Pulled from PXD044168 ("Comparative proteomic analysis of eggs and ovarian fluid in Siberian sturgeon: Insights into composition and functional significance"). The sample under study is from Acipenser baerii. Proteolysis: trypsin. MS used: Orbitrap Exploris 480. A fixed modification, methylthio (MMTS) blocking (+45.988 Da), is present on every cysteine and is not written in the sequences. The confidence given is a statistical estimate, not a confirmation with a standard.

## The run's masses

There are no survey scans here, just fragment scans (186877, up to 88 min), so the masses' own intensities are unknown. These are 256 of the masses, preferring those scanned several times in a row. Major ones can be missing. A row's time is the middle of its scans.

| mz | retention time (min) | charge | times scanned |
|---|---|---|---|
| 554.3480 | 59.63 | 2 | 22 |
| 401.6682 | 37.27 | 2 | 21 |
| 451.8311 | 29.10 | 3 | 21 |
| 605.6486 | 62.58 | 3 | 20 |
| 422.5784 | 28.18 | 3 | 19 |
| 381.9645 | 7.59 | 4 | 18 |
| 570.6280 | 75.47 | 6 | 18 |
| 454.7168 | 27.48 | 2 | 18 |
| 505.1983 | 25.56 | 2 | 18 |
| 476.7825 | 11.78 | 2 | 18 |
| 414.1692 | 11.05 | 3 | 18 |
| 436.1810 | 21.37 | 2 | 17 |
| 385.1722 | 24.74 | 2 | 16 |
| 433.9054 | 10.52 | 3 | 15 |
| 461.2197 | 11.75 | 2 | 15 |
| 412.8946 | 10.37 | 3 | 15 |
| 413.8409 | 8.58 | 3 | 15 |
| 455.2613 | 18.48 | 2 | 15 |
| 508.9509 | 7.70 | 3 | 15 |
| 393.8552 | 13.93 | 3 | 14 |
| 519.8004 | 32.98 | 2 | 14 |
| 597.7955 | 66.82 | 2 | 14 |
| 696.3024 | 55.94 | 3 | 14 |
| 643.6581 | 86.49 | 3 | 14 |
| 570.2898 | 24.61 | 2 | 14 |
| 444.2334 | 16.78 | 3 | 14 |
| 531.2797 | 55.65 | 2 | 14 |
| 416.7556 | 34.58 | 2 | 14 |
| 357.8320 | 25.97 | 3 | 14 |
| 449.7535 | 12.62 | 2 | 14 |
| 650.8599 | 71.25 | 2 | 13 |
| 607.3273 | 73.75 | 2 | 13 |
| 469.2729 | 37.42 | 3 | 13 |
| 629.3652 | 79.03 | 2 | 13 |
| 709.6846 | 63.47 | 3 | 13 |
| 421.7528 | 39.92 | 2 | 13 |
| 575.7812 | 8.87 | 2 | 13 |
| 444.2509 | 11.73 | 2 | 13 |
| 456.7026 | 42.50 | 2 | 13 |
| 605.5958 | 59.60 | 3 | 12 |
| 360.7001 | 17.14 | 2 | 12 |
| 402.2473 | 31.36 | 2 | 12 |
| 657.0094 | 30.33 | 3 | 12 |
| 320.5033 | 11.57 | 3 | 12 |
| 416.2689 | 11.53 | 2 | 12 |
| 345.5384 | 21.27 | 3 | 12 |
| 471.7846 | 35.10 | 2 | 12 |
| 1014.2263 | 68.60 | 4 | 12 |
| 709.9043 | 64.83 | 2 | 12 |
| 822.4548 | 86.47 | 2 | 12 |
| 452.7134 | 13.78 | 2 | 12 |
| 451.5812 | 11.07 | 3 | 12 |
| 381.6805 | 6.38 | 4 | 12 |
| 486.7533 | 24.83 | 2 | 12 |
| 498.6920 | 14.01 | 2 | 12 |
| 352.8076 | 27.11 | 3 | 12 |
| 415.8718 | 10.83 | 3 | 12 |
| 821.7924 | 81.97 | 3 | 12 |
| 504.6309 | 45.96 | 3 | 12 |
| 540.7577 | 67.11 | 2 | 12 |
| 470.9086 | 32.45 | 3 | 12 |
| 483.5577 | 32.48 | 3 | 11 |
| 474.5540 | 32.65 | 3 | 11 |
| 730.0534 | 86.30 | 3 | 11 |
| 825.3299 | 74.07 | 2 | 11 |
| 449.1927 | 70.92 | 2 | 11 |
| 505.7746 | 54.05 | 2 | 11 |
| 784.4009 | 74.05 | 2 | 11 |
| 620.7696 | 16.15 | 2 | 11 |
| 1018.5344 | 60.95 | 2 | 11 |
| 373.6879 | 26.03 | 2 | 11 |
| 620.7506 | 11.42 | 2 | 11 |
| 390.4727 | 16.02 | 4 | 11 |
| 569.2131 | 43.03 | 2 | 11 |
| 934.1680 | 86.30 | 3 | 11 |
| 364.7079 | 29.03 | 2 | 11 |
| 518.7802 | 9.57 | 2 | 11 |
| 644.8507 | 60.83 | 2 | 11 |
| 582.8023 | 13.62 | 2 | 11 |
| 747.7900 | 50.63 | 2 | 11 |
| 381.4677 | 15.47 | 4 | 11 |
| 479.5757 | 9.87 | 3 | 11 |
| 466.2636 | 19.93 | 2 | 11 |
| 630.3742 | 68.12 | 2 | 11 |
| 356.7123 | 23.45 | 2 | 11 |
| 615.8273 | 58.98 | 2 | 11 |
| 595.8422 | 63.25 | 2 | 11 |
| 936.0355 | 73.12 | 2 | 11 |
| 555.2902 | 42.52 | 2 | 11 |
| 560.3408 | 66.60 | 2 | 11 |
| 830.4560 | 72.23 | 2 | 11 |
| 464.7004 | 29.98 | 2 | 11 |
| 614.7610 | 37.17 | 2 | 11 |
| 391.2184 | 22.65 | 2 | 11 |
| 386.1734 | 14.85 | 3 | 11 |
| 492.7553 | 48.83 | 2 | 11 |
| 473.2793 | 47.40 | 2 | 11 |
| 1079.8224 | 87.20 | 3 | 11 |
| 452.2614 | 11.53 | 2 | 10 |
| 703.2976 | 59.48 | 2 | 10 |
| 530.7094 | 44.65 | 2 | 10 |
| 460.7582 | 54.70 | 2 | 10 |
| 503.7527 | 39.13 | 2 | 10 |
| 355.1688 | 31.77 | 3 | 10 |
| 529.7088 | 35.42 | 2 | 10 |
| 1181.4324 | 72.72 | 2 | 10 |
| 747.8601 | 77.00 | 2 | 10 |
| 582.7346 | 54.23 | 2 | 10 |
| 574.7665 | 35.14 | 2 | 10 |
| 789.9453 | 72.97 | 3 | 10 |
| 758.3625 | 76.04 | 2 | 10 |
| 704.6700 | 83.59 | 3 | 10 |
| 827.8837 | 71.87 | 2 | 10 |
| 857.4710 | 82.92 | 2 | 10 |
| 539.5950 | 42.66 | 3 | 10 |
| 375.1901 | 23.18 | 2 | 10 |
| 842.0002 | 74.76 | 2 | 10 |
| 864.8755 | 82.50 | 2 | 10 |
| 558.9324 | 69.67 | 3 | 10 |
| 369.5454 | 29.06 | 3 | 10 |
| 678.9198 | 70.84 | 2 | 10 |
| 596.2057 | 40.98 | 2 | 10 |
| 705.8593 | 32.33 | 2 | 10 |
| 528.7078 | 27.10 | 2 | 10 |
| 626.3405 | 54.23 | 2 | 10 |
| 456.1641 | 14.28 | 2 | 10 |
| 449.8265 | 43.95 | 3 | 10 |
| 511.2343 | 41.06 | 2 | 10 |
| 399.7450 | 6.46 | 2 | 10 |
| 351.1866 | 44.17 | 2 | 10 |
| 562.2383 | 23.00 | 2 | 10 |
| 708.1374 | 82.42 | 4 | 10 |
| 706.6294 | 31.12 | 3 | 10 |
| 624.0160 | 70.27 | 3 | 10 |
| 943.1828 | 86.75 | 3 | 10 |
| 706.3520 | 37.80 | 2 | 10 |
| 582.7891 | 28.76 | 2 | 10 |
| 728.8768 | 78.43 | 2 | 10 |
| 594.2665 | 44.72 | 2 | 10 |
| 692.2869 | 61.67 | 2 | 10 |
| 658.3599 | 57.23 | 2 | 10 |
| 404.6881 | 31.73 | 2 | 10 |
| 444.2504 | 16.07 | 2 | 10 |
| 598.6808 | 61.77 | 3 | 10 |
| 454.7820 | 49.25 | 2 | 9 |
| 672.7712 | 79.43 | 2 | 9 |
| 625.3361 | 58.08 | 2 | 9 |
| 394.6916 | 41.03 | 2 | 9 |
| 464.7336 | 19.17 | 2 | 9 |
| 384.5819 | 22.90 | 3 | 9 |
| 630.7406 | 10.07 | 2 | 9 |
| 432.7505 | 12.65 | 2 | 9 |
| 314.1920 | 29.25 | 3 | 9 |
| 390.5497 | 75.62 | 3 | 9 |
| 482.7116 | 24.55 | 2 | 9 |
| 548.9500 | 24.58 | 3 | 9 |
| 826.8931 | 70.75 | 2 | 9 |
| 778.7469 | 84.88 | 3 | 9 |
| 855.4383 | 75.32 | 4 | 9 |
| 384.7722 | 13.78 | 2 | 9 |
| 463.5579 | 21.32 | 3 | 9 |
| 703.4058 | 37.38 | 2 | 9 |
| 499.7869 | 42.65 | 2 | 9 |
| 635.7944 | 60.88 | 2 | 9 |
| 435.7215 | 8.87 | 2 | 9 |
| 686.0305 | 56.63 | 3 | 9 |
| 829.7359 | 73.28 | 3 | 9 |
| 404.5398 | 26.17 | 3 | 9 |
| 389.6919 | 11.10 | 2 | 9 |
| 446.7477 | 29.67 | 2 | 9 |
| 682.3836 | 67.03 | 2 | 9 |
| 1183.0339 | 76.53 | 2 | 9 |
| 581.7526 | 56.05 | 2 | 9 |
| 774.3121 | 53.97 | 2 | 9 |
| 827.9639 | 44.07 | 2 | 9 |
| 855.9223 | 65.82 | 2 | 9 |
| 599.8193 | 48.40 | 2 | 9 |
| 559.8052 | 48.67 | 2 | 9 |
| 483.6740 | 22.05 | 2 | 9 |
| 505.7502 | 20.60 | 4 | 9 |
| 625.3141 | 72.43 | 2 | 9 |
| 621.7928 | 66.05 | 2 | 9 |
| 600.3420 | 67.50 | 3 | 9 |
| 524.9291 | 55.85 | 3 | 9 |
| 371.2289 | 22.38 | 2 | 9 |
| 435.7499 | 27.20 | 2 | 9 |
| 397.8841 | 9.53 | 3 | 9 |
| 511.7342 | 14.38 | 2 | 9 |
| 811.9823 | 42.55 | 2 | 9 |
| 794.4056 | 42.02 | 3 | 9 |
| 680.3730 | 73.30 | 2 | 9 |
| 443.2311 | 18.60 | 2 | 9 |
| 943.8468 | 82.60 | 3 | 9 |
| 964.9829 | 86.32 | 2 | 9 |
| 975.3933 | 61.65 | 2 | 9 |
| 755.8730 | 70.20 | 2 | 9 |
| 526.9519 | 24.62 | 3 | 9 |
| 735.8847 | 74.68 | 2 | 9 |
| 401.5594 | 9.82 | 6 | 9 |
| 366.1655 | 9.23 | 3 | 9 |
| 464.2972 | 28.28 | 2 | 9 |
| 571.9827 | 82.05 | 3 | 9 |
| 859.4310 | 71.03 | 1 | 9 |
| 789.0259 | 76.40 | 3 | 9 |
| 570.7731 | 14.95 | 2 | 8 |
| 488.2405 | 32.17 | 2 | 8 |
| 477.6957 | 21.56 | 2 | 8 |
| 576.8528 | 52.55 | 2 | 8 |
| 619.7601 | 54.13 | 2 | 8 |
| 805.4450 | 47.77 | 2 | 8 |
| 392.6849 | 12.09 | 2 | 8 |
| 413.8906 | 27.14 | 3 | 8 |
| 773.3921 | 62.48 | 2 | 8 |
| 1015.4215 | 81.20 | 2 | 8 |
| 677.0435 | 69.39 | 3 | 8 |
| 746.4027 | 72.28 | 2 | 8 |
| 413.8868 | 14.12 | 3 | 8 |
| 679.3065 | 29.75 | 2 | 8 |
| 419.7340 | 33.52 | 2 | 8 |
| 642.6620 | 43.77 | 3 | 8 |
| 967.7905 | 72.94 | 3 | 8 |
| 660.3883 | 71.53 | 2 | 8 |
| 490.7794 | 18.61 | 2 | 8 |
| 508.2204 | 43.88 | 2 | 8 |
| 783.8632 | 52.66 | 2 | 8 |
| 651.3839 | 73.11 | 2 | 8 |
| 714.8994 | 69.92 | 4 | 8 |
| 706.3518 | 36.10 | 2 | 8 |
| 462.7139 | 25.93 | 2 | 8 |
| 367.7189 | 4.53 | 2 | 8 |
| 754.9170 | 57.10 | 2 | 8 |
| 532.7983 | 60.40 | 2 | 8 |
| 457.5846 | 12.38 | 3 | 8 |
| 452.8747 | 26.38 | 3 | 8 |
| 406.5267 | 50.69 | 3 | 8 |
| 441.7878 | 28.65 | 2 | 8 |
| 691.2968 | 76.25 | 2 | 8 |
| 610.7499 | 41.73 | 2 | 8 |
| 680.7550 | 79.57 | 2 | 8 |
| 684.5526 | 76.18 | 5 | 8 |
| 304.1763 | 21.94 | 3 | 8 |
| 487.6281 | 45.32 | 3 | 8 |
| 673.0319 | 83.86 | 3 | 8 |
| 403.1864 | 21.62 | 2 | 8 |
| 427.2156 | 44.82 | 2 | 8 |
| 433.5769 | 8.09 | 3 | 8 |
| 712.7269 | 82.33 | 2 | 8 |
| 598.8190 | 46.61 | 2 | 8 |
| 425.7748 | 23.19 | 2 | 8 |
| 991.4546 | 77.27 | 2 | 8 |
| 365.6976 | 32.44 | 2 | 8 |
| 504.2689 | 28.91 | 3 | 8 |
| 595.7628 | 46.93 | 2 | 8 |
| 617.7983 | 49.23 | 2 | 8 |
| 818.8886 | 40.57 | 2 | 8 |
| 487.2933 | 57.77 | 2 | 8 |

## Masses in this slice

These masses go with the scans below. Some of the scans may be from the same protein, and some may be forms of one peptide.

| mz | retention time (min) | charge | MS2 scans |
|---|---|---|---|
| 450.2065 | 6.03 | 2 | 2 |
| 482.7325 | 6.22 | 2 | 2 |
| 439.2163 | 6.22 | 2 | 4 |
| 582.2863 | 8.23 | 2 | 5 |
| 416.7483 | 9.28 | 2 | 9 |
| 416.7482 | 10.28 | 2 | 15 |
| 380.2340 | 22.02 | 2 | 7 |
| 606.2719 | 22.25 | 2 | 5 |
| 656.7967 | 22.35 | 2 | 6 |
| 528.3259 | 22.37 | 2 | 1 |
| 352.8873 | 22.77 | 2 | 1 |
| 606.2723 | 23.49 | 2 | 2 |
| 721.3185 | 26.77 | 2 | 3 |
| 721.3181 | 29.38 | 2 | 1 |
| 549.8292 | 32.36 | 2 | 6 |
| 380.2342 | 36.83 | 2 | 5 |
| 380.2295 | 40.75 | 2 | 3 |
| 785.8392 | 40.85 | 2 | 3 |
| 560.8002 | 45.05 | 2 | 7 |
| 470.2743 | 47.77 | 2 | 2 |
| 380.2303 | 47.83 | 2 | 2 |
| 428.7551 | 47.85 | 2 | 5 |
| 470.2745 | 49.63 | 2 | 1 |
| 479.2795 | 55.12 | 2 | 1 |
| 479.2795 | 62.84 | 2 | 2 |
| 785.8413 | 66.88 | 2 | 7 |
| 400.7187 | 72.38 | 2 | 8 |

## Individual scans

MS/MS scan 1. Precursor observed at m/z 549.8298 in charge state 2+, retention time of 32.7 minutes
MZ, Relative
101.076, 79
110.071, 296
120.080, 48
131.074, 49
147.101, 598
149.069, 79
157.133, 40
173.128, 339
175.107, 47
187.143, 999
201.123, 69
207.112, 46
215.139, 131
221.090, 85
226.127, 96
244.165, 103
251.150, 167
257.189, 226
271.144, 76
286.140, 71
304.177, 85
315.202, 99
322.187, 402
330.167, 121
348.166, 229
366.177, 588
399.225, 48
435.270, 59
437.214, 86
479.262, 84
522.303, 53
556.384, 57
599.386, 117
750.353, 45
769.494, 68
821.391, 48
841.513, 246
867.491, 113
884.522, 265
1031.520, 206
Peptide candidates:
  TIDAVIK[Carbamyl]APK - 90%
Source protein: Vitellogenin-like (AOXY_G13922, A0AAD8G1Q3, Acipenser oxyrinchus)
Ion assignments:
187.143	a(2)
215.139	b(2)
244.165	y(2)
286.140	int. DAV
315.202	y(3)
330.167	b(3)
399.225	int. IDAV
599.386	y(5)
769.494	y(7)
867.491	y(8)-NH3
884.522	y(8)

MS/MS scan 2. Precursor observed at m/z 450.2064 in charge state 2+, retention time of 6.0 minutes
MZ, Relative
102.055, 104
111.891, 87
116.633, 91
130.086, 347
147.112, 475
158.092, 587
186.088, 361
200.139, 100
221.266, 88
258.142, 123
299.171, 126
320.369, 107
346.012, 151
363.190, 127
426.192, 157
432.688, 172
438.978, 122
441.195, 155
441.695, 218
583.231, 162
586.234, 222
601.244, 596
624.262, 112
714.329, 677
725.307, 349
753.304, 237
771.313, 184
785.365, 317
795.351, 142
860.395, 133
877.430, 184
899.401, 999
Peptide candidates:
  NAISESEK + a sodium ion in place of a proton (+21.982 Da) (site open) - 90%
Source protein: Vitellogenin-like (AOXY_G13922, A0AAD8G1Q3, Acipenser oxyrinchus)
Ion assignments:
102.055	imm(E)
130.086	y(1)-NH3
147.112	y(1)
158.092	a(2)
186.088	b(2)
258.142	y(2)-H2O
299.171	b(3)
363.190	y(3)
441.695	precursor-NH3^2
583.231	y(5)-H2O
601.244	y(5)
624.262	b(6)
714.329	y(6)
725.307	a(7)
753.304	b(7)
785.365	y(7)

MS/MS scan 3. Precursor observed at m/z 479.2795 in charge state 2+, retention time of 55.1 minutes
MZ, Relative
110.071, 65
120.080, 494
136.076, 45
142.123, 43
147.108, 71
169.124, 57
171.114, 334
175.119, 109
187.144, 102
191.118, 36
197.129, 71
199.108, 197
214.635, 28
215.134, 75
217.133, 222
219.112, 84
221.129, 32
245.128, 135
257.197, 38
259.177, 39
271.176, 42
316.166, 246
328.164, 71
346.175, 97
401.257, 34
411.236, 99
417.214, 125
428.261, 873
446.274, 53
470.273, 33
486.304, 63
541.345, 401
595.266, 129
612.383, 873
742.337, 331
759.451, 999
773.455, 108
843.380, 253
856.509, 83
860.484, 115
Peptide candidates:
  TPFALPVGR - 99%
Source protein: Vitellogenin-like (AOXY_G13922, A0AAD8G1Q3, Acipenser oxyrinchus)
Ion assignments:
120.080	imm(F)
171.114	a(2)
175.119	y(1)
191.118	int. FA-CO
197.129	int. PV
199.108	b(2)
214.635	y(4)^2
217.133	int. PF-CO
219.112	int. FA
245.128	int. PF
271.176	y(5)^2
316.166	int. PFA
328.164	b(3)-H2O
346.175	b(3)
411.236	y(4)-NH3
417.214	b(4)
428.261	y(4)
470.273	precursor-H2O^2
541.345	y(5)
612.383	y(6)
759.451	y(7)
856.509	y(8)

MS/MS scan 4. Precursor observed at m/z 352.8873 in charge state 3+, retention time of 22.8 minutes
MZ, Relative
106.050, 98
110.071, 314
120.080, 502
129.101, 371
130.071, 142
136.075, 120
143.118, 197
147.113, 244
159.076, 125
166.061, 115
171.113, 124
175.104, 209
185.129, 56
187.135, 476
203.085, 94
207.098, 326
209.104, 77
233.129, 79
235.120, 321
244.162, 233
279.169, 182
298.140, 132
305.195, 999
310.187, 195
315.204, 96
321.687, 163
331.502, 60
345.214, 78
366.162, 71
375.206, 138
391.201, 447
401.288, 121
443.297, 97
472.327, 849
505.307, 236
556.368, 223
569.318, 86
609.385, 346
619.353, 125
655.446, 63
Peptide candidates:
  TIDAVIKAPK isolated at M+1 - 85%
Source protein: Vitellogenin-like (AOXY_G13922, A0AAD8G1Q3, Acipenser oxyrinchus)
Ion assignments:
129.101	y(1)-H2O
147.113	y(1)
244.162	y(2)
315.204	y(3)
443.297	y(4)
655.446	y(6)

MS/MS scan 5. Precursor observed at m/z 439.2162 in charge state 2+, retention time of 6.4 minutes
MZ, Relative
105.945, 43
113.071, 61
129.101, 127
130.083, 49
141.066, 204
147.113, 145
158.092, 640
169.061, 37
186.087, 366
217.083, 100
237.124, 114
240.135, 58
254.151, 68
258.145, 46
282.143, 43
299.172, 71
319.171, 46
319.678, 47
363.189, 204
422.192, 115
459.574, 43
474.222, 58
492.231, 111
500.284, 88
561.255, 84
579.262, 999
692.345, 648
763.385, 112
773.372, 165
Against scan 2, this peptide measures about 21.98 Da lighter. Recurring here: scan 2's b(2), b(3), y(1) and y(3). Moved by the same mass: that scan's y(5) to 579.262, y(6) to 692.345, y(7) to 763.385.
Peptide candidates:
  NAISESEK - 99%
Source protein: Vitellogenin-like (AOXY_G13922, A0AAD8G1Q3, Acipenser oxyrinchus)
Ion assignments:
129.101	y(1)-H2O
147.113	y(1)
158.092	a(2)
169.061	b(2)-NH3
186.087	b(2)
217.083	int. SE
258.145	y(2)-H2O
282.143	b(3)-NH3
299.172	b(3)
363.189	y(3)
474.222	y(4)-H2O
492.231	y(4)
561.255	y(5)-H2O
579.262	y(5)
692.345	y(6)
763.385	y(7)

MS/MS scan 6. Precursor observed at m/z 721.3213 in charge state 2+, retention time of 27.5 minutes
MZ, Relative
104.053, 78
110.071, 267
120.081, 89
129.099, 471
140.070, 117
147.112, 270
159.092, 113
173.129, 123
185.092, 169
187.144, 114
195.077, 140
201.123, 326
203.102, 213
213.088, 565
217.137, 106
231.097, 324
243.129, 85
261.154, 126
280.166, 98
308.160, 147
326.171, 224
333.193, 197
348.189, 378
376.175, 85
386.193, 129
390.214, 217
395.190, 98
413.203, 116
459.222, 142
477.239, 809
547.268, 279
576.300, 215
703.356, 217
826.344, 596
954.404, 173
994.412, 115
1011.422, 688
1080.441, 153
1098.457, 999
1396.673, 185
Peptide candidates:
  ETLSGQCTVESNK - 99%
Source protein: Vitellogenin-like (AOXY_G13922, A0AAD8G1Q3, Acipenser oxyrinchus)
Ion assignments:
147.112	y(1)
173.129	int. LS-CO
201.123	int. LS
203.102	a(2)
213.088	b(2)-H2O
231.097	b(2)
261.154	y(2)
326.171	b(3)-H2O
348.189	y(3)
413.203	b(4)-H2O
459.222	y(4)-H2O
576.300	y(5)
826.344	y(7)
954.404	y(8)
1011.422	y(9)
1080.441	y(10)-H2O
1098.457	y(10)

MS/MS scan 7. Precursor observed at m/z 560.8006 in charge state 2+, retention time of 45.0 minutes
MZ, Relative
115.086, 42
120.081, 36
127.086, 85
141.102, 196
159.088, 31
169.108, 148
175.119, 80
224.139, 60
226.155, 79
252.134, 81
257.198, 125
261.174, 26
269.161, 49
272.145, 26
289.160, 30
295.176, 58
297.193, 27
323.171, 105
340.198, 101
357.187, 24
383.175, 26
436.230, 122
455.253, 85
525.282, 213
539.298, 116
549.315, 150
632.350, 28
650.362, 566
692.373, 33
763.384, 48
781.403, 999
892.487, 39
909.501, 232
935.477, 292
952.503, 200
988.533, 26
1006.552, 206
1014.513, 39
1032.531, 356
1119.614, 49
Peptide candidates:
  APK[Carbamyl]MTLFNR - 90%
Source protein: Vitellogenin-like (AOXY_G13922, A0AAD8G1Q3, Acipenser oxyrinchus)
Ion assignments:
120.081	imm(F)
141.102	a(2)
175.119	y(1)
269.161	int. PK[Carbamyl]
289.160	y(2)
323.171	b(3)-NH3
340.198	b(3)
436.230	y(3)
525.282	y(8)^2
549.315	y(4)
632.350	y(5)-H2O
650.362	y(5)
781.403	y(6)
935.477	y(7)-NH3
952.503	y(7)
1032.531	y(8)-NH3

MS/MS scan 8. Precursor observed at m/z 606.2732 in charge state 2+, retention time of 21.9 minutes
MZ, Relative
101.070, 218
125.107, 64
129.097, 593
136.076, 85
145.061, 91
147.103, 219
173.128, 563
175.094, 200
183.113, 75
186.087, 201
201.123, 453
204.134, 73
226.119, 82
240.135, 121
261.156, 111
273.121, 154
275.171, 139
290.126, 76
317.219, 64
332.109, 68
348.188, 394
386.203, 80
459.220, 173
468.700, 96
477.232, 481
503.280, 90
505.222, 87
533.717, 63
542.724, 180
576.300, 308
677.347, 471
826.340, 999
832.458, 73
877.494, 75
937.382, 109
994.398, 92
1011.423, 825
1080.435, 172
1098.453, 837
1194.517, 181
Compared with scan 6, this peptide measures about 230.10 Da lighter. The peaks in common include scan 6's y(2), y(3), y(5), y(7), y(9) and y(10).
Peptide candidates:
  LSGQCTVESNK - 99%
Source protein: Vitellogenin-like (AOXY_G13922, A0AAD8G1Q3, Acipenser oxyrinchus)
Ion assignments:
101.070	imm(Q)
145.061	int. SG
173.128	a(2)
183.113	b(2)-H2O
186.087	int. GQ
201.123	b(2)
240.135	b(3)-H2O
261.156	y(2)
273.121	int. SGQ
348.188	y(3)
386.203	b(4)
459.220	y(4)-H2O
468.700	y(8)-H2O^2
477.232	y(4)
576.300	y(5)
677.347	y(6)
826.340	y(7)
937.382	y(8)-NH3
994.398	y(9)-NH3
1011.423	y(9)
1080.435	y(10)-H2O
1098.453	y(10)

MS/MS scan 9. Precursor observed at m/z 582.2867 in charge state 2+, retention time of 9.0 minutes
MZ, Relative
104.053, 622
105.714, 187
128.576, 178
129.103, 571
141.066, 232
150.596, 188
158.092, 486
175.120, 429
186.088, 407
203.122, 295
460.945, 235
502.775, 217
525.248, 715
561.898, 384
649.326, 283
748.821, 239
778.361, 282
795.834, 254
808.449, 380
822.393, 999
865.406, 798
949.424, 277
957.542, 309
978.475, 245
Compared with scan 5, the neutral mass is about 286.14 Da heavier. Shared peaks include scan 5's b(2). Shifted by that mass: scan 5's y(3) to 649.326 (y(5) here), y(4) to 778.361 (y(6) here), y(5) to 865.406 (y(7) here), y(6) to 978.475 (y(8) here).
Peptide candidates:
  NAISESEK[Carbamyl]SR - 85%
Source protein: Vitellogenin-like (AOXY_G13922, A0AAD8G1Q3, Acipenser oxyrinchus)
Ion assignments:
158.092	a(2)
175.120	y(1)
186.088	b(2)
649.326	y(5)
778.361	y(6)
865.406	y(7)
978.475	y(8)

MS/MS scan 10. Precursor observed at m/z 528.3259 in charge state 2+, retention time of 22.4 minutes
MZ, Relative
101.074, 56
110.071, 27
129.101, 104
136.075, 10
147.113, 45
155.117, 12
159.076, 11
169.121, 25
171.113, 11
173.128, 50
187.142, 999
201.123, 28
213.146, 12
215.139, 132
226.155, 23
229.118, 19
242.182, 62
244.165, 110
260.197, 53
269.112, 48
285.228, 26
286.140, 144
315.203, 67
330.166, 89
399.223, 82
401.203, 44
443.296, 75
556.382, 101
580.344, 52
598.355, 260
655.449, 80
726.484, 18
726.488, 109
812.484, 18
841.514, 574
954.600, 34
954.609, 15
Relative to scan 1, this peptide measures about 43.01 Da lighter. The peaks in common include that scan's b(2), b(3), y(2) and y(3). Moved by the same mass: that scan's y(5) to 556.382, y(7) to 726.488, y(8) to 841.514.
Peptide candidates:
  TIDAVIKAPK - 99%
Source protein: Vitellogenin-like (AOXY_G13922, A0AAD8G1Q3, Acipenser oxyrinchus)
Ion assignments:
129.101	y(1)-H2O
147.113	y(1)
171.113	int. AV
187.142	a(2)
201.123	int. ID-CO
215.139	b(2)
226.155	y(2)-H2O
229.118	int. ID
244.165	y(2)
286.140	int. DAV
315.203	y(3)
330.166	b(3)
399.223	int. IDAV
401.203	b(4)
443.296	y(4)
556.382	y(5)
655.449	y(6)
726.488	y(7)
812.484	b(8)
841.514	y(8)
954.600	y(9)

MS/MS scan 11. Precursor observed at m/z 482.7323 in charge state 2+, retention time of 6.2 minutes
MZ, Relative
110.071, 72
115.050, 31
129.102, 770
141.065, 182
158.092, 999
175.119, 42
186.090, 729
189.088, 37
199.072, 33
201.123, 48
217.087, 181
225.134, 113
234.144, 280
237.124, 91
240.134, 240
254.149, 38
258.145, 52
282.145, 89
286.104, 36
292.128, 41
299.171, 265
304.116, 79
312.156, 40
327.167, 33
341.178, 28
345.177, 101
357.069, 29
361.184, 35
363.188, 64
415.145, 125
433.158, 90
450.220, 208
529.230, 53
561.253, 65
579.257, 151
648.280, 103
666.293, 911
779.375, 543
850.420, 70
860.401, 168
Relative to scan 5, the neutral mass is about 87.03 Da heavier. The peaks in common include that scan's b(2) and b(3). Moved by the same mass: scan 5's y(1) to 234.144 (y(2) here), y(3) to 450.220 (y(4) here), y(4) to 579.257 (y(5) here), y(5) to 666.293 (y(6) here), y(6) to 779.375 (y(7) here).
Peptide candidates:
  NAISESEKS - 99%
Source protein: Vitellogenin-like (AOXY_G13922, A0AAD8G1Q3, Acipenser oxyrinchus)
Ion assignments:
158.092	a(2)
186.090	b(2)
201.123	int. IS
234.144	y(2)
240.134	int. EK-H2O
258.145	int. EK
282.145	b(3)-NH3
286.104	int. SES-H2O
299.171	b(3)
304.116	int. SES
345.177	y(3)-H2O
363.188	y(3)
433.158	int. SESE
450.220	y(4)
561.253	y(5)-H2O
579.257	y(5)
648.280	y(6)-H2O
666.293	y(6)
779.375	y(7)
850.420	y(8)

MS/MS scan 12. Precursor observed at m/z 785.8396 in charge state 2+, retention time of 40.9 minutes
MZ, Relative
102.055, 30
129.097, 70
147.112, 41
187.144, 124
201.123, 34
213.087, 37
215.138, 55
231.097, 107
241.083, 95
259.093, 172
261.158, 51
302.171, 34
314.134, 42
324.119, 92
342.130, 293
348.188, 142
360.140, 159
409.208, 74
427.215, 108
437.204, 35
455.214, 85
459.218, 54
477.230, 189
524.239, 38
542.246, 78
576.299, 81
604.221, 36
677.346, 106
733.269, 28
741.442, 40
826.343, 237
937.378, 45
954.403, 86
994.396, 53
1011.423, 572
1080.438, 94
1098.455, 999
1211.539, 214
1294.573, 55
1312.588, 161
Against scan 6, the neutral mass is about 129.04 Da heavier. The peaks in common include that scan's y(1), y(2), y(3), y(5), y(7), y(8), y(9) and y(10). Shifted by that mass: that scan's b(2) to 360.140 (b(3) here).
Peptide candidates:
  EETLSGQCTVESNK - 99%
Source protein: Vitellogenin-like (AOXY_G13922, A0AAD8G1Q3, Acipenser oxyrinchus)
Ion assignments:
102.055	a(1)
147.112	y(1)
187.144	int. TL-CO
201.123	int. LS
215.138	int. TL
231.097	a(2)
241.083	b(2)-H2O
259.093	b(2)
261.158	y(2)
302.171	int. TLS
342.130	b(3)-H2O
348.188	y(3)
360.140	b(3)
455.214	b(4)-H2O
459.218	y(4)-H2O
477.230	y(4)
542.246	b(5)-H2O
576.299	y(5)
677.346	y(6)
826.343	y(7)
937.378	y(8)-NH3
954.403	y(8)
994.396	y(9)-NH3
1011.423	y(9)
1080.438	y(10)-H2O
1098.455	y(10)
1211.539	y(11)
1294.573	y(12)-H2O
1312.588	y(12)

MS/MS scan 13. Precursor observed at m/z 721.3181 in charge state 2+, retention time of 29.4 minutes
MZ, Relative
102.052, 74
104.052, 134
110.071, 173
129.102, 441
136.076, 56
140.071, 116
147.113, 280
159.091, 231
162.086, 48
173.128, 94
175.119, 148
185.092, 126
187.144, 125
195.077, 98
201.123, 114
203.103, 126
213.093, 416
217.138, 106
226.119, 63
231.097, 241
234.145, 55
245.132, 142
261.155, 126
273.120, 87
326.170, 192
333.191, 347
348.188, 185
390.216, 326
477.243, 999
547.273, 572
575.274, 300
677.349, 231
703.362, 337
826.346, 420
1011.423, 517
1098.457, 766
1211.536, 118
Same precursor as scan 6, but 2 min later. The peaks in common include that scan's b(2), y(1), y(2), y(3), y(7), y(9) and y(10).
Peptide candidates:
  ETLSGQCTVESNK - 99%
Source protein: Vitellogenin-like (AOXY_G13922, A0AAD8G1Q3, Acipenser oxyrinchus)
Ion assignments:
129.102	y(1)-H2O
147.113	y(1)
203.103	a(2)
231.097	b(2)
261.155	y(2)
273.120	int. SGQ
326.170	b(3)-H2O
348.188	y(3)
677.349	y(6)
826.346	y(7)
1011.423	y(9)
1098.457	y(10)
1211.536	y(11)

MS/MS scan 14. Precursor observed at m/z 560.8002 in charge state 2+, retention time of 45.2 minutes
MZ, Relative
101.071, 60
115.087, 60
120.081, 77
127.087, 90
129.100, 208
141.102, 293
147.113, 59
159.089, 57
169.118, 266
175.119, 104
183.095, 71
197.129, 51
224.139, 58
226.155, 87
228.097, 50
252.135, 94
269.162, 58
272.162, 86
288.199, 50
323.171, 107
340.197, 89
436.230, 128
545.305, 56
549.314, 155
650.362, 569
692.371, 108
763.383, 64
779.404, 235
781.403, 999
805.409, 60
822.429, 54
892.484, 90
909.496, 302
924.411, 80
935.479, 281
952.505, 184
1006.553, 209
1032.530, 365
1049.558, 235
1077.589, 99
Same precursor as scan 7 and at about the same time. Recurring here: that scan's b(3), y(1), y(3), y(4), y(5), y(6) and y(7).
Peptide candidates:
  APK[Carbamyl]MTLFNR - 90%
Source protein: Vitellogenin-like (AOXY_G13922, A0AAD8G1Q3, Acipenser oxyrinchus)
Ion assignments:
120.081	imm(F)
141.102	a(2)
175.119	y(1)
269.162	int. PK[Carbamyl]
323.171	b(3)-NH3
340.197	b(3)
436.230	y(3)
549.314	y(4)
650.362	y(5)
781.403	y(6)
935.479	y(7)-NH3
952.505	y(7)
1032.530	y(8)-NH3
1049.558	y(8)

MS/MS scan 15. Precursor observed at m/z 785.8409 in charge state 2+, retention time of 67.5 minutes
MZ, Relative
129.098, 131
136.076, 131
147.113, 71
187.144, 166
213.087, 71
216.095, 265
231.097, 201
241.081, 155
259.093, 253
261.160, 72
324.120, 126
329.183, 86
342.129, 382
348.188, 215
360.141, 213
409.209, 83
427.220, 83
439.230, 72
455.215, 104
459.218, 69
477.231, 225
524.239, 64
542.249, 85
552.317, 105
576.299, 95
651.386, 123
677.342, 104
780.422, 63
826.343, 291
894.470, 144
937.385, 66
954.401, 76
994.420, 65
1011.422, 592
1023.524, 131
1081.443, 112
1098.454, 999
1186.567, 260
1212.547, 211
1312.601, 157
Same precursor as scan 12, but 27 min later. Recurring here: that scan's y(4), y(5), y(6), y(7), y(8), y(9), y(10) and y(12).
Peptide candidates:
  EETLSGQCTVESNK - 99%
Source protein: Vitellogenin-like (AOXY_G13922, A0AAD8G1Q3, Acipenser oxyrinchus)
Ion assignments:
147.113	y(1)
231.097	a(2)
241.081	b(2)-H2O
259.093	b(2)
261.160	y(2)
342.129	b(3)-H2O
348.188	y(3)
360.141	b(3)
455.215	b(4)-H2O
459.218	y(4)-H2O
477.231	y(4)
542.249	b(5)-H2O
576.299	y(5)
677.342	y(6)
826.343	y(7)
937.385	y(8)-NH3
954.401	y(8)
1011.422	y(9)
1098.454	y(10)
1312.601	y(12)

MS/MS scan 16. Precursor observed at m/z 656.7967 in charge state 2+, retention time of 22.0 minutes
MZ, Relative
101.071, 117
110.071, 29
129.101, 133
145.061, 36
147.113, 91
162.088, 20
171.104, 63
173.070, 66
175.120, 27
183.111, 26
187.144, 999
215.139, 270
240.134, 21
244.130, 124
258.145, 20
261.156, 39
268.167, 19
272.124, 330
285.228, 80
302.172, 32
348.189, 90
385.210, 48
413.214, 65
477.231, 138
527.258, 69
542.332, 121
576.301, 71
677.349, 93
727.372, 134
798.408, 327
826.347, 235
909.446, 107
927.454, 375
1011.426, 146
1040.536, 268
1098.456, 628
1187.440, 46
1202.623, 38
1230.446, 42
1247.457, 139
Compared with scan 8, the neutral mass is about 101.05 Da heavier. The peaks in common include that scan's y(2), y(3), y(4), y(5), y(6), y(7), y(9) and y(10). Shifted by that mass: scan 8's b(2) to 302.172 (b(3) here).
Peptide candidates:
  TLSGQCTVESNK - 99%
Source protein: Vitellogenin-like (AOXY_G13922, A0AAD8G1Q3, Acipenser oxyrinchus)
Ion assignments:
101.071	imm(Q)
129.101	y(1)-H2O
145.061	int. SG
147.113	y(1)
187.144	a(2)
215.139	b(2)
240.134	int. LSG-H2O
244.130	y(2)-NH3
258.145	int. LSG
261.156	y(2)
302.172	b(3)
348.189	y(3)
477.231	y(4)
576.301	y(5)
677.349	y(6)
826.347	y(7)
1011.426	y(9)
1098.456	y(10)

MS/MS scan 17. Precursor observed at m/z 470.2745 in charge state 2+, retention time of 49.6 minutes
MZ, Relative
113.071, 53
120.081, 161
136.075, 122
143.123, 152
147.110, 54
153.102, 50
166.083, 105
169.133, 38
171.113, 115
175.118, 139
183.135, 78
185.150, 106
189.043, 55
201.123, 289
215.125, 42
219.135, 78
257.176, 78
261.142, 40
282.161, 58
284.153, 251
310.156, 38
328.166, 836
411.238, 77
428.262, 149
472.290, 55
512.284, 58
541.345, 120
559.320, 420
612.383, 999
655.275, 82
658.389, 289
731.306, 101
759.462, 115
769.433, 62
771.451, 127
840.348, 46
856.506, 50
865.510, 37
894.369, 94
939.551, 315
Relative to scan 3, the neutral mass is about 18.01 Da lighter. Recurring here: scan 3's y(1), y(4), y(5), y(6), y(7) and y(8). Shifted by that mass: scan 3's b(3) to 328.166.
Peptide candidates:
  T[Dehydrated]PFALPVGR - 90%
Source protein: Vitellogenin-like (AOXY_G13922, A0AAD8G1Q3, Acipenser oxyrinchus)
Ion assignments:
120.081	imm(F)
153.102	a(2)
175.118	y(1)
310.156	b(3)-H2O
328.166	b(3)
411.238	y(4)-NH3
428.262	y(4)
512.284	b(5)
541.345	y(5)
612.383	y(6)
759.462	y(7)
856.506	y(8)

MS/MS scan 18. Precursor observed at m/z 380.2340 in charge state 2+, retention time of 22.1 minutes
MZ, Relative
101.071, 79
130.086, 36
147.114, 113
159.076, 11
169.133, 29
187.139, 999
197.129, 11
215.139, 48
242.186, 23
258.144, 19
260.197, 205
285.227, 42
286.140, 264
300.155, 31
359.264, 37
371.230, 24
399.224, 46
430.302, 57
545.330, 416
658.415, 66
Against scan 10, this peptide measures about 296.18 Da lighter. The peaks in common include that scan's b(2) and y(1). Shifted by that mass: scan 10's y(5) to 260.197 (y(2) here), y(6) to 359.264 (y(3) here), y(7) to 430.302 (y(4) here), y(8) to 545.330 (y(5) here), y(9) to 658.415 (y(6) here).
Peptide candidates:
  TIDAVIK - 99%
Source protein: Vitellogenin-like (AOXY_G13922, A0AAD8G1Q3, Acipenser oxyrinchus)
Ion assignments:
130.086	y(1)-NH3
147.114	y(1)
197.129	b(2)-H2O
215.139	b(2)
242.186	y(2)-H2O
260.197	y(2)
286.140	int. DAV
300.155	int. IDA
359.264	y(3)
371.230	precursor-H2O^2
399.224	int. IDAV
430.302	y(4)
545.330	y(5)
658.415	y(6)

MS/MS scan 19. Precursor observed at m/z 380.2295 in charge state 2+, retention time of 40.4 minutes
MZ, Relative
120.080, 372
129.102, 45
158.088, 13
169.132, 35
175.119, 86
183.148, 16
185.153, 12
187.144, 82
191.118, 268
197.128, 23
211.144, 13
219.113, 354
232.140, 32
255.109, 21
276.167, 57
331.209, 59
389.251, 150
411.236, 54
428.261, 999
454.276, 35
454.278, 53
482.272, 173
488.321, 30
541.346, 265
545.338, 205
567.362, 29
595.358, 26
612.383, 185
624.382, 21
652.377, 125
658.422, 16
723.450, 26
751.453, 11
Compared with scan 3, the neutral mass is about 198.10 Da lighter. Shared peaks include scan 3's y(1), y(4), y(5) and y(6). Moved by the same mass: that scan's b(4) to 219.113 (b(2) here).
Peptide candidates:
  FALPVGR - 99%
Source protein: Vitellogenin-like (AOXY_G13922, A0AAD8G1Q3, Acipenser oxyrinchus)
Ion assignments:
120.080	imm(F)
169.132	int. PV-CO
175.119	y(1)
183.148	int. LP-CO
191.118	a(2)
197.128	int. PV
211.144	int. LP
219.113	b(2)
232.140	y(2)
331.209	y(3)
411.236	b(4)-H2O
428.261	y(4)
541.346	y(5)
595.358	y(6)-NH3
612.383	y(6)

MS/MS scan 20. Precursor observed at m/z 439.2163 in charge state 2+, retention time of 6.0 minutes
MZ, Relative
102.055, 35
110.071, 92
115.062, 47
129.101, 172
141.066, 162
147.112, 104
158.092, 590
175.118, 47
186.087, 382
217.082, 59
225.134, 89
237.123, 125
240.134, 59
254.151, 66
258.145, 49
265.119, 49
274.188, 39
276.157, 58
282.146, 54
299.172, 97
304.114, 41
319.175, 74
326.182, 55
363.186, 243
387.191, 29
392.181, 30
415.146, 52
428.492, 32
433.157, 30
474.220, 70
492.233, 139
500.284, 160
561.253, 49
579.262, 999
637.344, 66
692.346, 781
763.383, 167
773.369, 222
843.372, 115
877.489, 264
The same precursor as scan 5 and at about the same time. Recurring here: scan 5's b(2), b(3), y(1), y(3), y(4), y(5), y(6) and y(7).
Peptide candidates:
  NAISESEK - 99%
Source protein: Vitellogenin-like (AOXY_G13922, A0AAD8G1Q3, Acipenser oxyrinchus)
Ion assignments:
102.055	imm(E)
129.101	y(1)-H2O
147.112	y(1)
158.092	a(2)
186.087	b(2)
217.082	int. SE
258.145	y(2)-H2O
276.157	y(2)
282.146	b(3)-NH3
299.172	b(3)
304.114	int. SES
363.186	y(3)
433.157	int. SESE
474.220	y(4)-H2O
492.233	y(4)
561.253	y(5)-H2O
579.262	y(5)
692.346	y(6)
763.383	y(7)

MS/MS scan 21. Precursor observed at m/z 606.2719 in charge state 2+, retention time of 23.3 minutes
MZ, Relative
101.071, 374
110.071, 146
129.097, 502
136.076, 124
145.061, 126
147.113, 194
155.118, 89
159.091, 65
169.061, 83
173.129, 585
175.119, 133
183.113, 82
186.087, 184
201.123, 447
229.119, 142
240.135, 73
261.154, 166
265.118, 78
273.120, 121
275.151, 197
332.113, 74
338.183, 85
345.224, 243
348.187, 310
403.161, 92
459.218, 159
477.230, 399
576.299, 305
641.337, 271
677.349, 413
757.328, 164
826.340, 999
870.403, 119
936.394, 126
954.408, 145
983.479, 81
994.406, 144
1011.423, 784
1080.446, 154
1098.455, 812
Same precursor as scan 8. Recurring here: that scan's y(2), y(3), y(4), y(5), y(6), y(7), y(9) and y(10).
Peptide candidates:
  LSGQCTVESNK - 99%
Source protein: Vitellogenin-like (AOXY_G13922, A0AAD8G1Q3, Acipenser oxyrinchus)
Ion assignments:
101.071	imm(Q)
145.061	int. SG
147.113	y(1)
173.129	a(2)
183.113	b(2)-H2O
186.087	int. GQ
201.123	b(2)
229.119	int. VE
240.135	b(3)-H2O
261.154	y(2)
273.120	int. SGQ
348.187	y(3)
459.218	y(4)-H2O
477.230	y(4)
576.299	y(5)
677.349	y(6)
826.340	y(7)
936.394	y(8)-H2O
954.408	y(8)
1011.423	y(9)
1080.446	y(10)-H2O
1098.455	y(10)

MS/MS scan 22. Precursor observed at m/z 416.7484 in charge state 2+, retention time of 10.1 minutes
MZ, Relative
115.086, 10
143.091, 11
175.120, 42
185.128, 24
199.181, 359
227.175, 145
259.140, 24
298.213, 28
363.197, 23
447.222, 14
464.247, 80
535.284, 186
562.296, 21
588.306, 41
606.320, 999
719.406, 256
Peptide candidates:
  ILAATSTR - 99%
Source protein: Vitellogenin-like (AOXY_G13922, A0AAD8G1Q3, Acipenser oxyrinchus)
Ion assignments:
175.120	y(1)
185.128	int. LA
199.181	a(2)
227.175	b(2)
259.140	y(2)-NH3
298.213	b(3)
363.197	y(3)
447.222	y(4)-NH3
464.247	y(4)
535.284	y(5)
588.306	y(6)-H2O
606.320	y(6)
719.406	y(7)

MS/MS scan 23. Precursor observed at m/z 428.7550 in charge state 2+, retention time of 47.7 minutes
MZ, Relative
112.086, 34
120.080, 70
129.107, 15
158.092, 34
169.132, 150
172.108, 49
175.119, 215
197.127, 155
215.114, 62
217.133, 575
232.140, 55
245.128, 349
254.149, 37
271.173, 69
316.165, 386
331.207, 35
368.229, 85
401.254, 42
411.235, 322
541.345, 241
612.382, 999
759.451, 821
Against scan 19, this peptide measures about 97.05 Da heavier. Recurring here: scan 19's y(1), y(2), y(3), y(5) and y(6). Shifted by that mass: that scan's b(2) to 316.165 (b(3) here).
Peptide candidates:
  PFALPVGR - 99%
Source protein: Vitellogenin-like (AOXY_G13922, A0AAD8G1Q3, Acipenser oxyrinchus)
Ion assignments:
112.086	imm(R-NH3)
120.080	imm(F)
158.092	y(1)-NH3
169.132	int. PV-CO
175.119	y(1)
197.127	int. PV
215.114	y(2)-NH3
217.133	a(2)
232.140	y(2)
245.128	b(2)
254.149	int. PVG
271.173	y(5)^2
316.165	b(3)
331.207	y(3)
411.235	b(4)-H2O
541.345	y(5)
612.382	y(6)
759.451	y(7)

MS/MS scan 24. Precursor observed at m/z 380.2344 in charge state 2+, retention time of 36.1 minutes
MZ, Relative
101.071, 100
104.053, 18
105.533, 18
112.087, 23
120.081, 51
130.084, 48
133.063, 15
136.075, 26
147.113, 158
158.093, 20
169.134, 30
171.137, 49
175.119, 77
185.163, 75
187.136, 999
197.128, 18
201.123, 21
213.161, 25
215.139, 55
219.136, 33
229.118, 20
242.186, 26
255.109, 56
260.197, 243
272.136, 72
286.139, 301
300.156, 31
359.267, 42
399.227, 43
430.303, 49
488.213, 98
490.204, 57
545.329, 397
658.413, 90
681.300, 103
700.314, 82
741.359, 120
The same precursor as scan 18, but 14 min later. The peaks in common include that scan's b(2), y(1), y(2), y(3), y(4), y(5) and y(6).
Peptide candidates:
  TIDAVIK - 99%
Source protein: Vitellogenin-like (AOXY_G13922, A0AAD8G1Q3, Acipenser oxyrinchus)
Ion assignments:
130.084	y(1)-NH3
147.113	y(1)
197.128	b(2)-H2O
215.139	b(2)
242.186	y(2)-H2O
260.197	y(2)
286.139	int. DAV
300.156	int. IDA
359.267	y(3)
399.227	int. IDAV
430.303	y(4)
545.329	y(5)
658.413	y(6)

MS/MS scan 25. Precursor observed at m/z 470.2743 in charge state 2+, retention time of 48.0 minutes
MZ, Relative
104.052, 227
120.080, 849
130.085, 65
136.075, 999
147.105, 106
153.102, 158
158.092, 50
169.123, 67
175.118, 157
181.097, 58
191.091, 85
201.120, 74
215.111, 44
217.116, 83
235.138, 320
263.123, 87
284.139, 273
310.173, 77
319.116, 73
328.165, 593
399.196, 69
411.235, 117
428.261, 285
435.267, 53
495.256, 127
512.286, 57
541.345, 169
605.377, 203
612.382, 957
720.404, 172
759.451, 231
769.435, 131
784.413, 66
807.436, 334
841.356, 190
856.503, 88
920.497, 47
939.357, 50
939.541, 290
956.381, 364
The same precursor as scan 17, but 2 min earlier. The peaks in common include scan 17's b(3), b(5), y(1), y(4), y(5), y(6), y(7) and y(8).
Peptide candidates:
  T[Dehydrated]PFALPVGR - 90%
Source protein: Vitellogenin-like (AOXY_G13922, A0AAD8G1Q3, Acipenser oxyrinchus)
Ion assignments:
120.080	imm(F)
153.102	a(2)
158.092	y(1)-NH3
175.118	y(1)
181.097	b(2)
215.111	y(2)-NH3
328.165	b(3)
411.235	y(4)-NH3
428.261	y(4)
512.286	b(5)
541.345	y(5)
612.382	y(6)
759.451	y(7)
856.503	y(8)
939.541	precursor

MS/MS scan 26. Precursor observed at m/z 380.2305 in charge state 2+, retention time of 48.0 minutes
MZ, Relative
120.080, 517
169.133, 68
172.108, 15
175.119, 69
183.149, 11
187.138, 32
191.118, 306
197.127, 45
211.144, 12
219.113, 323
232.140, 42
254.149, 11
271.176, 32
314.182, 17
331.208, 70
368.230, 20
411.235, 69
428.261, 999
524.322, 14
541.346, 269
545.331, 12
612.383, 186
The same precursor as scan 19, but 8 min later. Recurring here: scan 19's b(2), y(1), y(2), y(3), y(4), y(5) and y(6).
Peptide candidates:
  FALPVGR - 99%
Source protein: Vitellogenin-like (AOXY_G13922, A0AAD8G1Q3, Acipenser oxyrinchus)
Ion assignments:
120.080	imm(F)
169.133	int. PV-CO
175.119	y(1)
183.149	int. LP-CO
191.118	a(2)
197.127	int. PV
211.144	int. LP
219.113	b(2)
232.140	y(2)
254.149	int. PVG
271.176	y(5)^2
331.208	y(3)
411.235	b(4)-H2O
428.261	y(4)
524.322	y(5)-NH3
541.346	y(5)
612.383	y(6)

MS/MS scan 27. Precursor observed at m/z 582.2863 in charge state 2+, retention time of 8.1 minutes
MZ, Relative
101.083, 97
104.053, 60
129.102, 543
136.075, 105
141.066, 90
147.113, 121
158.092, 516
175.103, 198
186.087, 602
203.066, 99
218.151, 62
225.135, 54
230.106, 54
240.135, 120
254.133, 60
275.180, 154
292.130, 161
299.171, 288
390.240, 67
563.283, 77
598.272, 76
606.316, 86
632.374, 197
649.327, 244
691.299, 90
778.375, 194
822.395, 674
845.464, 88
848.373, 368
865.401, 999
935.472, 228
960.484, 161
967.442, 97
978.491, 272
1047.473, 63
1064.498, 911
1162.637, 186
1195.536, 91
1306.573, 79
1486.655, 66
Peptide candidates:
  NAISESEK[Carbamyl]SR - 35%
Source protein: Vitellogenin-like (AOXY_G13922, A0AAD8G1Q3, Acipenser oxyrinchus), if the peptide is right
Ion assignments:
158.092	a(2)
186.087	b(2)
299.171	b(3)
649.327	y(5)
778.375	y(6)
848.373	y(7)-NH3
865.401	y(7)
978.491	y(8)

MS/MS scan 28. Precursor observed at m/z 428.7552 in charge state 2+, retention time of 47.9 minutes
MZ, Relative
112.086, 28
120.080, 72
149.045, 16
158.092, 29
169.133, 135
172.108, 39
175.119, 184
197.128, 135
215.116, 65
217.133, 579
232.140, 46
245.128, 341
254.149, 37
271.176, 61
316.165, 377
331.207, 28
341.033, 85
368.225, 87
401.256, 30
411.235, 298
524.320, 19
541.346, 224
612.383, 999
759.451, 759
The same precursor as scan 23 and at about the same time. Recurring here: scan 23's b(3), y(1), y(2), y(3), y(5), y(5)^2, y(6) and y(7).
Peptide candidates:
  PFALPVGR - 99%
Source protein: Vitellogenin-like (AOXY_G13922, A0AAD8G1Q3, Acipenser oxyrinchus)
Ion assignments:
112.086	imm(R-NH3)
120.080	imm(F)
158.092	y(1)-NH3
169.133	int. PV-CO
175.119	y(1)
197.128	int. PV
215.116	y(2)-NH3
217.133	a(2)
232.140	y(2)
245.128	b(2)
254.149	int. PVG
271.176	y(5)^2
316.165	b(3)
331.207	y(3)
411.235	b(4)-H2O
524.320	y(5)-NH3
541.346	y(5)
612.383	y(6)
759.451	y(7)

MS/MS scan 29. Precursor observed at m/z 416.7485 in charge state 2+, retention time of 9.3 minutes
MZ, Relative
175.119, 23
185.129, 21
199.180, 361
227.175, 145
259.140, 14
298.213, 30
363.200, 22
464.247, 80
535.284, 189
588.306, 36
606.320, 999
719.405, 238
The same precursor as scan 22. Recurring here: scan 22's b(2), b(3), y(1), y(3), y(4), y(5), y(6) and y(7).
Peptide candidates:
  ILAATSTR - 99%
Source protein: Vitellogenin-like (AOXY_G13922, A0AAD8G1Q3, Acipenser oxyrinchus)
Ion assignments:
175.119	y(1)
185.129	int. LA
199.180	a(2)
227.175	b(2)
259.140	y(2)-NH3
298.213	b(3)
363.200	y(3)
464.247	y(4)
535.284	y(5)
588.306	y(6)-H2O
606.320	y(6)
719.405	y(7)

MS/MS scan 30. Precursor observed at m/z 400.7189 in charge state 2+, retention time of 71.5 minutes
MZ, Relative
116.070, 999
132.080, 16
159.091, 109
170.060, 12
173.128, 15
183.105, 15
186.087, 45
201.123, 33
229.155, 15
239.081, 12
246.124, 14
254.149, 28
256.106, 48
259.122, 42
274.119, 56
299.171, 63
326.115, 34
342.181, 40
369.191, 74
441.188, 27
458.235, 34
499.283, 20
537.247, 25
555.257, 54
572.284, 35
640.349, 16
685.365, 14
Peptide candidates:
  WSIANIP - 95%
Source protein: Vitellogenin-like (AOXY_G13922, A0AAD8G1Q3, Acipenser oxyrinchus)
Ion assignments:
116.070	y(1)
159.091	imm(W)
173.128	int. SI-CO
186.087	int. AN
201.123	int. SI
229.155	y(2)
246.124	a(2)
256.106	b(2)-H2O
274.119	b(2)
299.171	int. IAN
369.191	b(3)-H2O
458.235	b(4)
555.257	b(5)-NH3
572.284	b(5)
685.365	b(6)

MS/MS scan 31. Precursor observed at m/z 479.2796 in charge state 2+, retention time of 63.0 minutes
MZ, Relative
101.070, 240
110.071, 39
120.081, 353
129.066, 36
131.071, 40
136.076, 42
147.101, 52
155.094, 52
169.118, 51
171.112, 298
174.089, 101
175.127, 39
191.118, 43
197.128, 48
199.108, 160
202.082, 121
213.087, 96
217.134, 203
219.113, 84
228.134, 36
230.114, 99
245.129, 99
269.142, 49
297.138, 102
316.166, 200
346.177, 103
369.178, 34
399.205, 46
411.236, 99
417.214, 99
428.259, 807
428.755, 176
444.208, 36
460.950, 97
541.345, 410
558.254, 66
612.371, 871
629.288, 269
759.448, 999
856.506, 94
Same precursor as scan 3, but 8 min later. The peaks in common include that scan's b(2), b(3), b(4), y(4), y(5), y(6), y(7) and y(8).
Peptide candidates:
  TPFALPVGR - 99%
Source protein: Vitellogenin-like (AOXY_G13922, A0AAD8G1Q3, Acipenser oxyrinchus)
Ion assignments:
120.081	imm(F)
171.112	a(2)
191.118	int. FA-CO
197.128	int. PV
199.108	b(2)
217.134	int. PF-CO
219.113	int. FA
245.129	int. PF
316.166	int. PFA
346.177	b(3)
399.205	b(4)-H2O
411.236	y(4)-NH3
417.214	b(4)
428.259	y(4)
428.755	y(8)^2
541.345	y(5)
612.371	y(6)
759.448	y(7)
856.506	y(8)

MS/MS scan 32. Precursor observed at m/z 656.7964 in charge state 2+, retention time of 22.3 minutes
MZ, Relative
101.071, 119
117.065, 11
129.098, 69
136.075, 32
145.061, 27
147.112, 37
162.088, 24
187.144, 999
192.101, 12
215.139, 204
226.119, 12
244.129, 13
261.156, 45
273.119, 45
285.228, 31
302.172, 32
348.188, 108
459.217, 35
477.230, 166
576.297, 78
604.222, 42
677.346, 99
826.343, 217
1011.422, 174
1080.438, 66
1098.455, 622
The same precursor as scan 16 and at about the same time. Shared peaks include scan 16's y(2), y(3), y(4), y(5), y(6), y(7), y(9) and y(10).
Peptide candidates:
  TLSGQCTVESNK - 99%
Source protein: Vitellogenin-like (AOXY_G13922, A0AAD8G1Q3, Acipenser oxyrinchus)
Ion assignments:
101.071	imm(Q)
117.065	int. SG-CO
145.061	int. SG
147.112	y(1)
187.144	a(2)
215.139	b(2)
244.129	y(2)-NH3
261.156	y(2)
273.119	int. SGQ
302.172	b(3)
348.188	y(3)
459.217	y(4)-H2O
477.230	y(4)
576.297	y(5)
677.346	y(6)
826.343	y(7)
1011.422	y(9)
1080.438	y(10)-H2O
1098.455	y(10)

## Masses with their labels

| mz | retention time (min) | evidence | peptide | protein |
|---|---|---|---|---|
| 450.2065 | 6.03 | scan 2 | NAISESEK plus a sodium ion in place of a proton (+21.982 Da), site not determined | Vitellogenin-like (A0AAD8G1Q3) |
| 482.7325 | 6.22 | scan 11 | NAISESEKS | Vitellogenin-like (A0AAD8G1Q3) |
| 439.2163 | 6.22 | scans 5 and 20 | NAISESEK | Vitellogenin-like (A0AAD8G1Q3) |
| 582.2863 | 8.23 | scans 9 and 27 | NAISESEK[Carbamyl]SR | Vitellogenin-like (A0AAD8G1Q3) |
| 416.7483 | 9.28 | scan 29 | ILAATSTR | Vitellogenin-like (A0AAD8G1Q3) |
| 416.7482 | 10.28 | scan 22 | ILAATSTR | Vitellogenin-like (A0AAD8G1Q3) |
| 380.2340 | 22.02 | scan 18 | TIDAVIK | Vitellogenin-like (A0AAD8G1Q3) |
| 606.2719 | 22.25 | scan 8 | LSGQCTVESNK | Vitellogenin-like (A0AAD8G1Q3) |
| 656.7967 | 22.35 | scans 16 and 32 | TLSGQCTVESNK | Vitellogenin-like (A0AAD8G1Q3) |
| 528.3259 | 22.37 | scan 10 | TIDAVIKAPK | Vitellogenin-like (A0AAD8G1Q3) |
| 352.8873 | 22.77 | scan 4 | TIDAVIKAPK isolated at M+1 | Vitellogenin-like (A0AAD8G1Q3) |
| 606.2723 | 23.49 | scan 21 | LSGQCTVESNK | Vitellogenin-like (A0AAD8G1Q3) |
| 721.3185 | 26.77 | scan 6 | ETLSGQCTVESNK | Vitellogenin-like (A0AAD8G1Q3) |
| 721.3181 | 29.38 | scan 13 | ETLSGQCTVESNK | Vitellogenin-like (A0AAD8G1Q3) |
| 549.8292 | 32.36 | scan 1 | TIDAVIK[Carbamyl]APK | Vitellogenin-like (A0AAD8G1Q3) |
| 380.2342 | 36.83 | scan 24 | TIDAVIK | Vitellogenin-like (A0AAD8G1Q3) |
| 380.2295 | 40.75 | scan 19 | FALPVGR | Vitellogenin-like (A0AAD8G1Q3) |
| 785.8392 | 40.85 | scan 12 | EETLSGQCTVESNK | Vitellogenin-like (A0AAD8G1Q3) |
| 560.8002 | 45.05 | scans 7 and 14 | APK[Carbamyl]MTLFNR | Vitellogenin-like (A0AAD8G1Q3) |
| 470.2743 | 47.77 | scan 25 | T[Dehydrated]PFALPVGR | Vitellogenin-like (A0AAD8G1Q3) |
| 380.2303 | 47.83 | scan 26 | FALPVGR | Vitellogenin-like (A0AAD8G1Q3) |
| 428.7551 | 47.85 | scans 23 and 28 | PFALPVGR | Vitellogenin-like (A0AAD8G1Q3) |
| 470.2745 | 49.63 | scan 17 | T[Dehydrated]PFALPVGR | Vitellogenin-like (A0AAD8G1Q3) |
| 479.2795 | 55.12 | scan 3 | TPFALPVGR | Vitellogenin-like (A0AAD8G1Q3) |
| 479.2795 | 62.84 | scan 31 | TPFALPVGR | Vitellogenin-like (A0AAD8G1Q3) |
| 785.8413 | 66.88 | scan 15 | EETLSGQCTVESNK | Vitellogenin-like (A0AAD8G1Q3) |
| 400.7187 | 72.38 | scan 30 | WSIANIP | Vitellogenin-like (A0AAD8G1Q3) |

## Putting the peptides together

- Scans 1, 2, 3, 4, 5, 6, 7, 8, 9, 10, 11, 12, 13, 14, 15, 16, 17, 18, 19, 20, 21, 22, 23, 24, 25, 26, 28, 29, 30, 31 and 32: 15 peptides of Vitellogenin-like (AOXY_G13922, A0AAD8G1Q3, Acipenser oxyrinchus). These scans cover residues 1426-1449, 1453-1478 and 1482-1495 of its 1749 residues. Scan 27 may belong here too.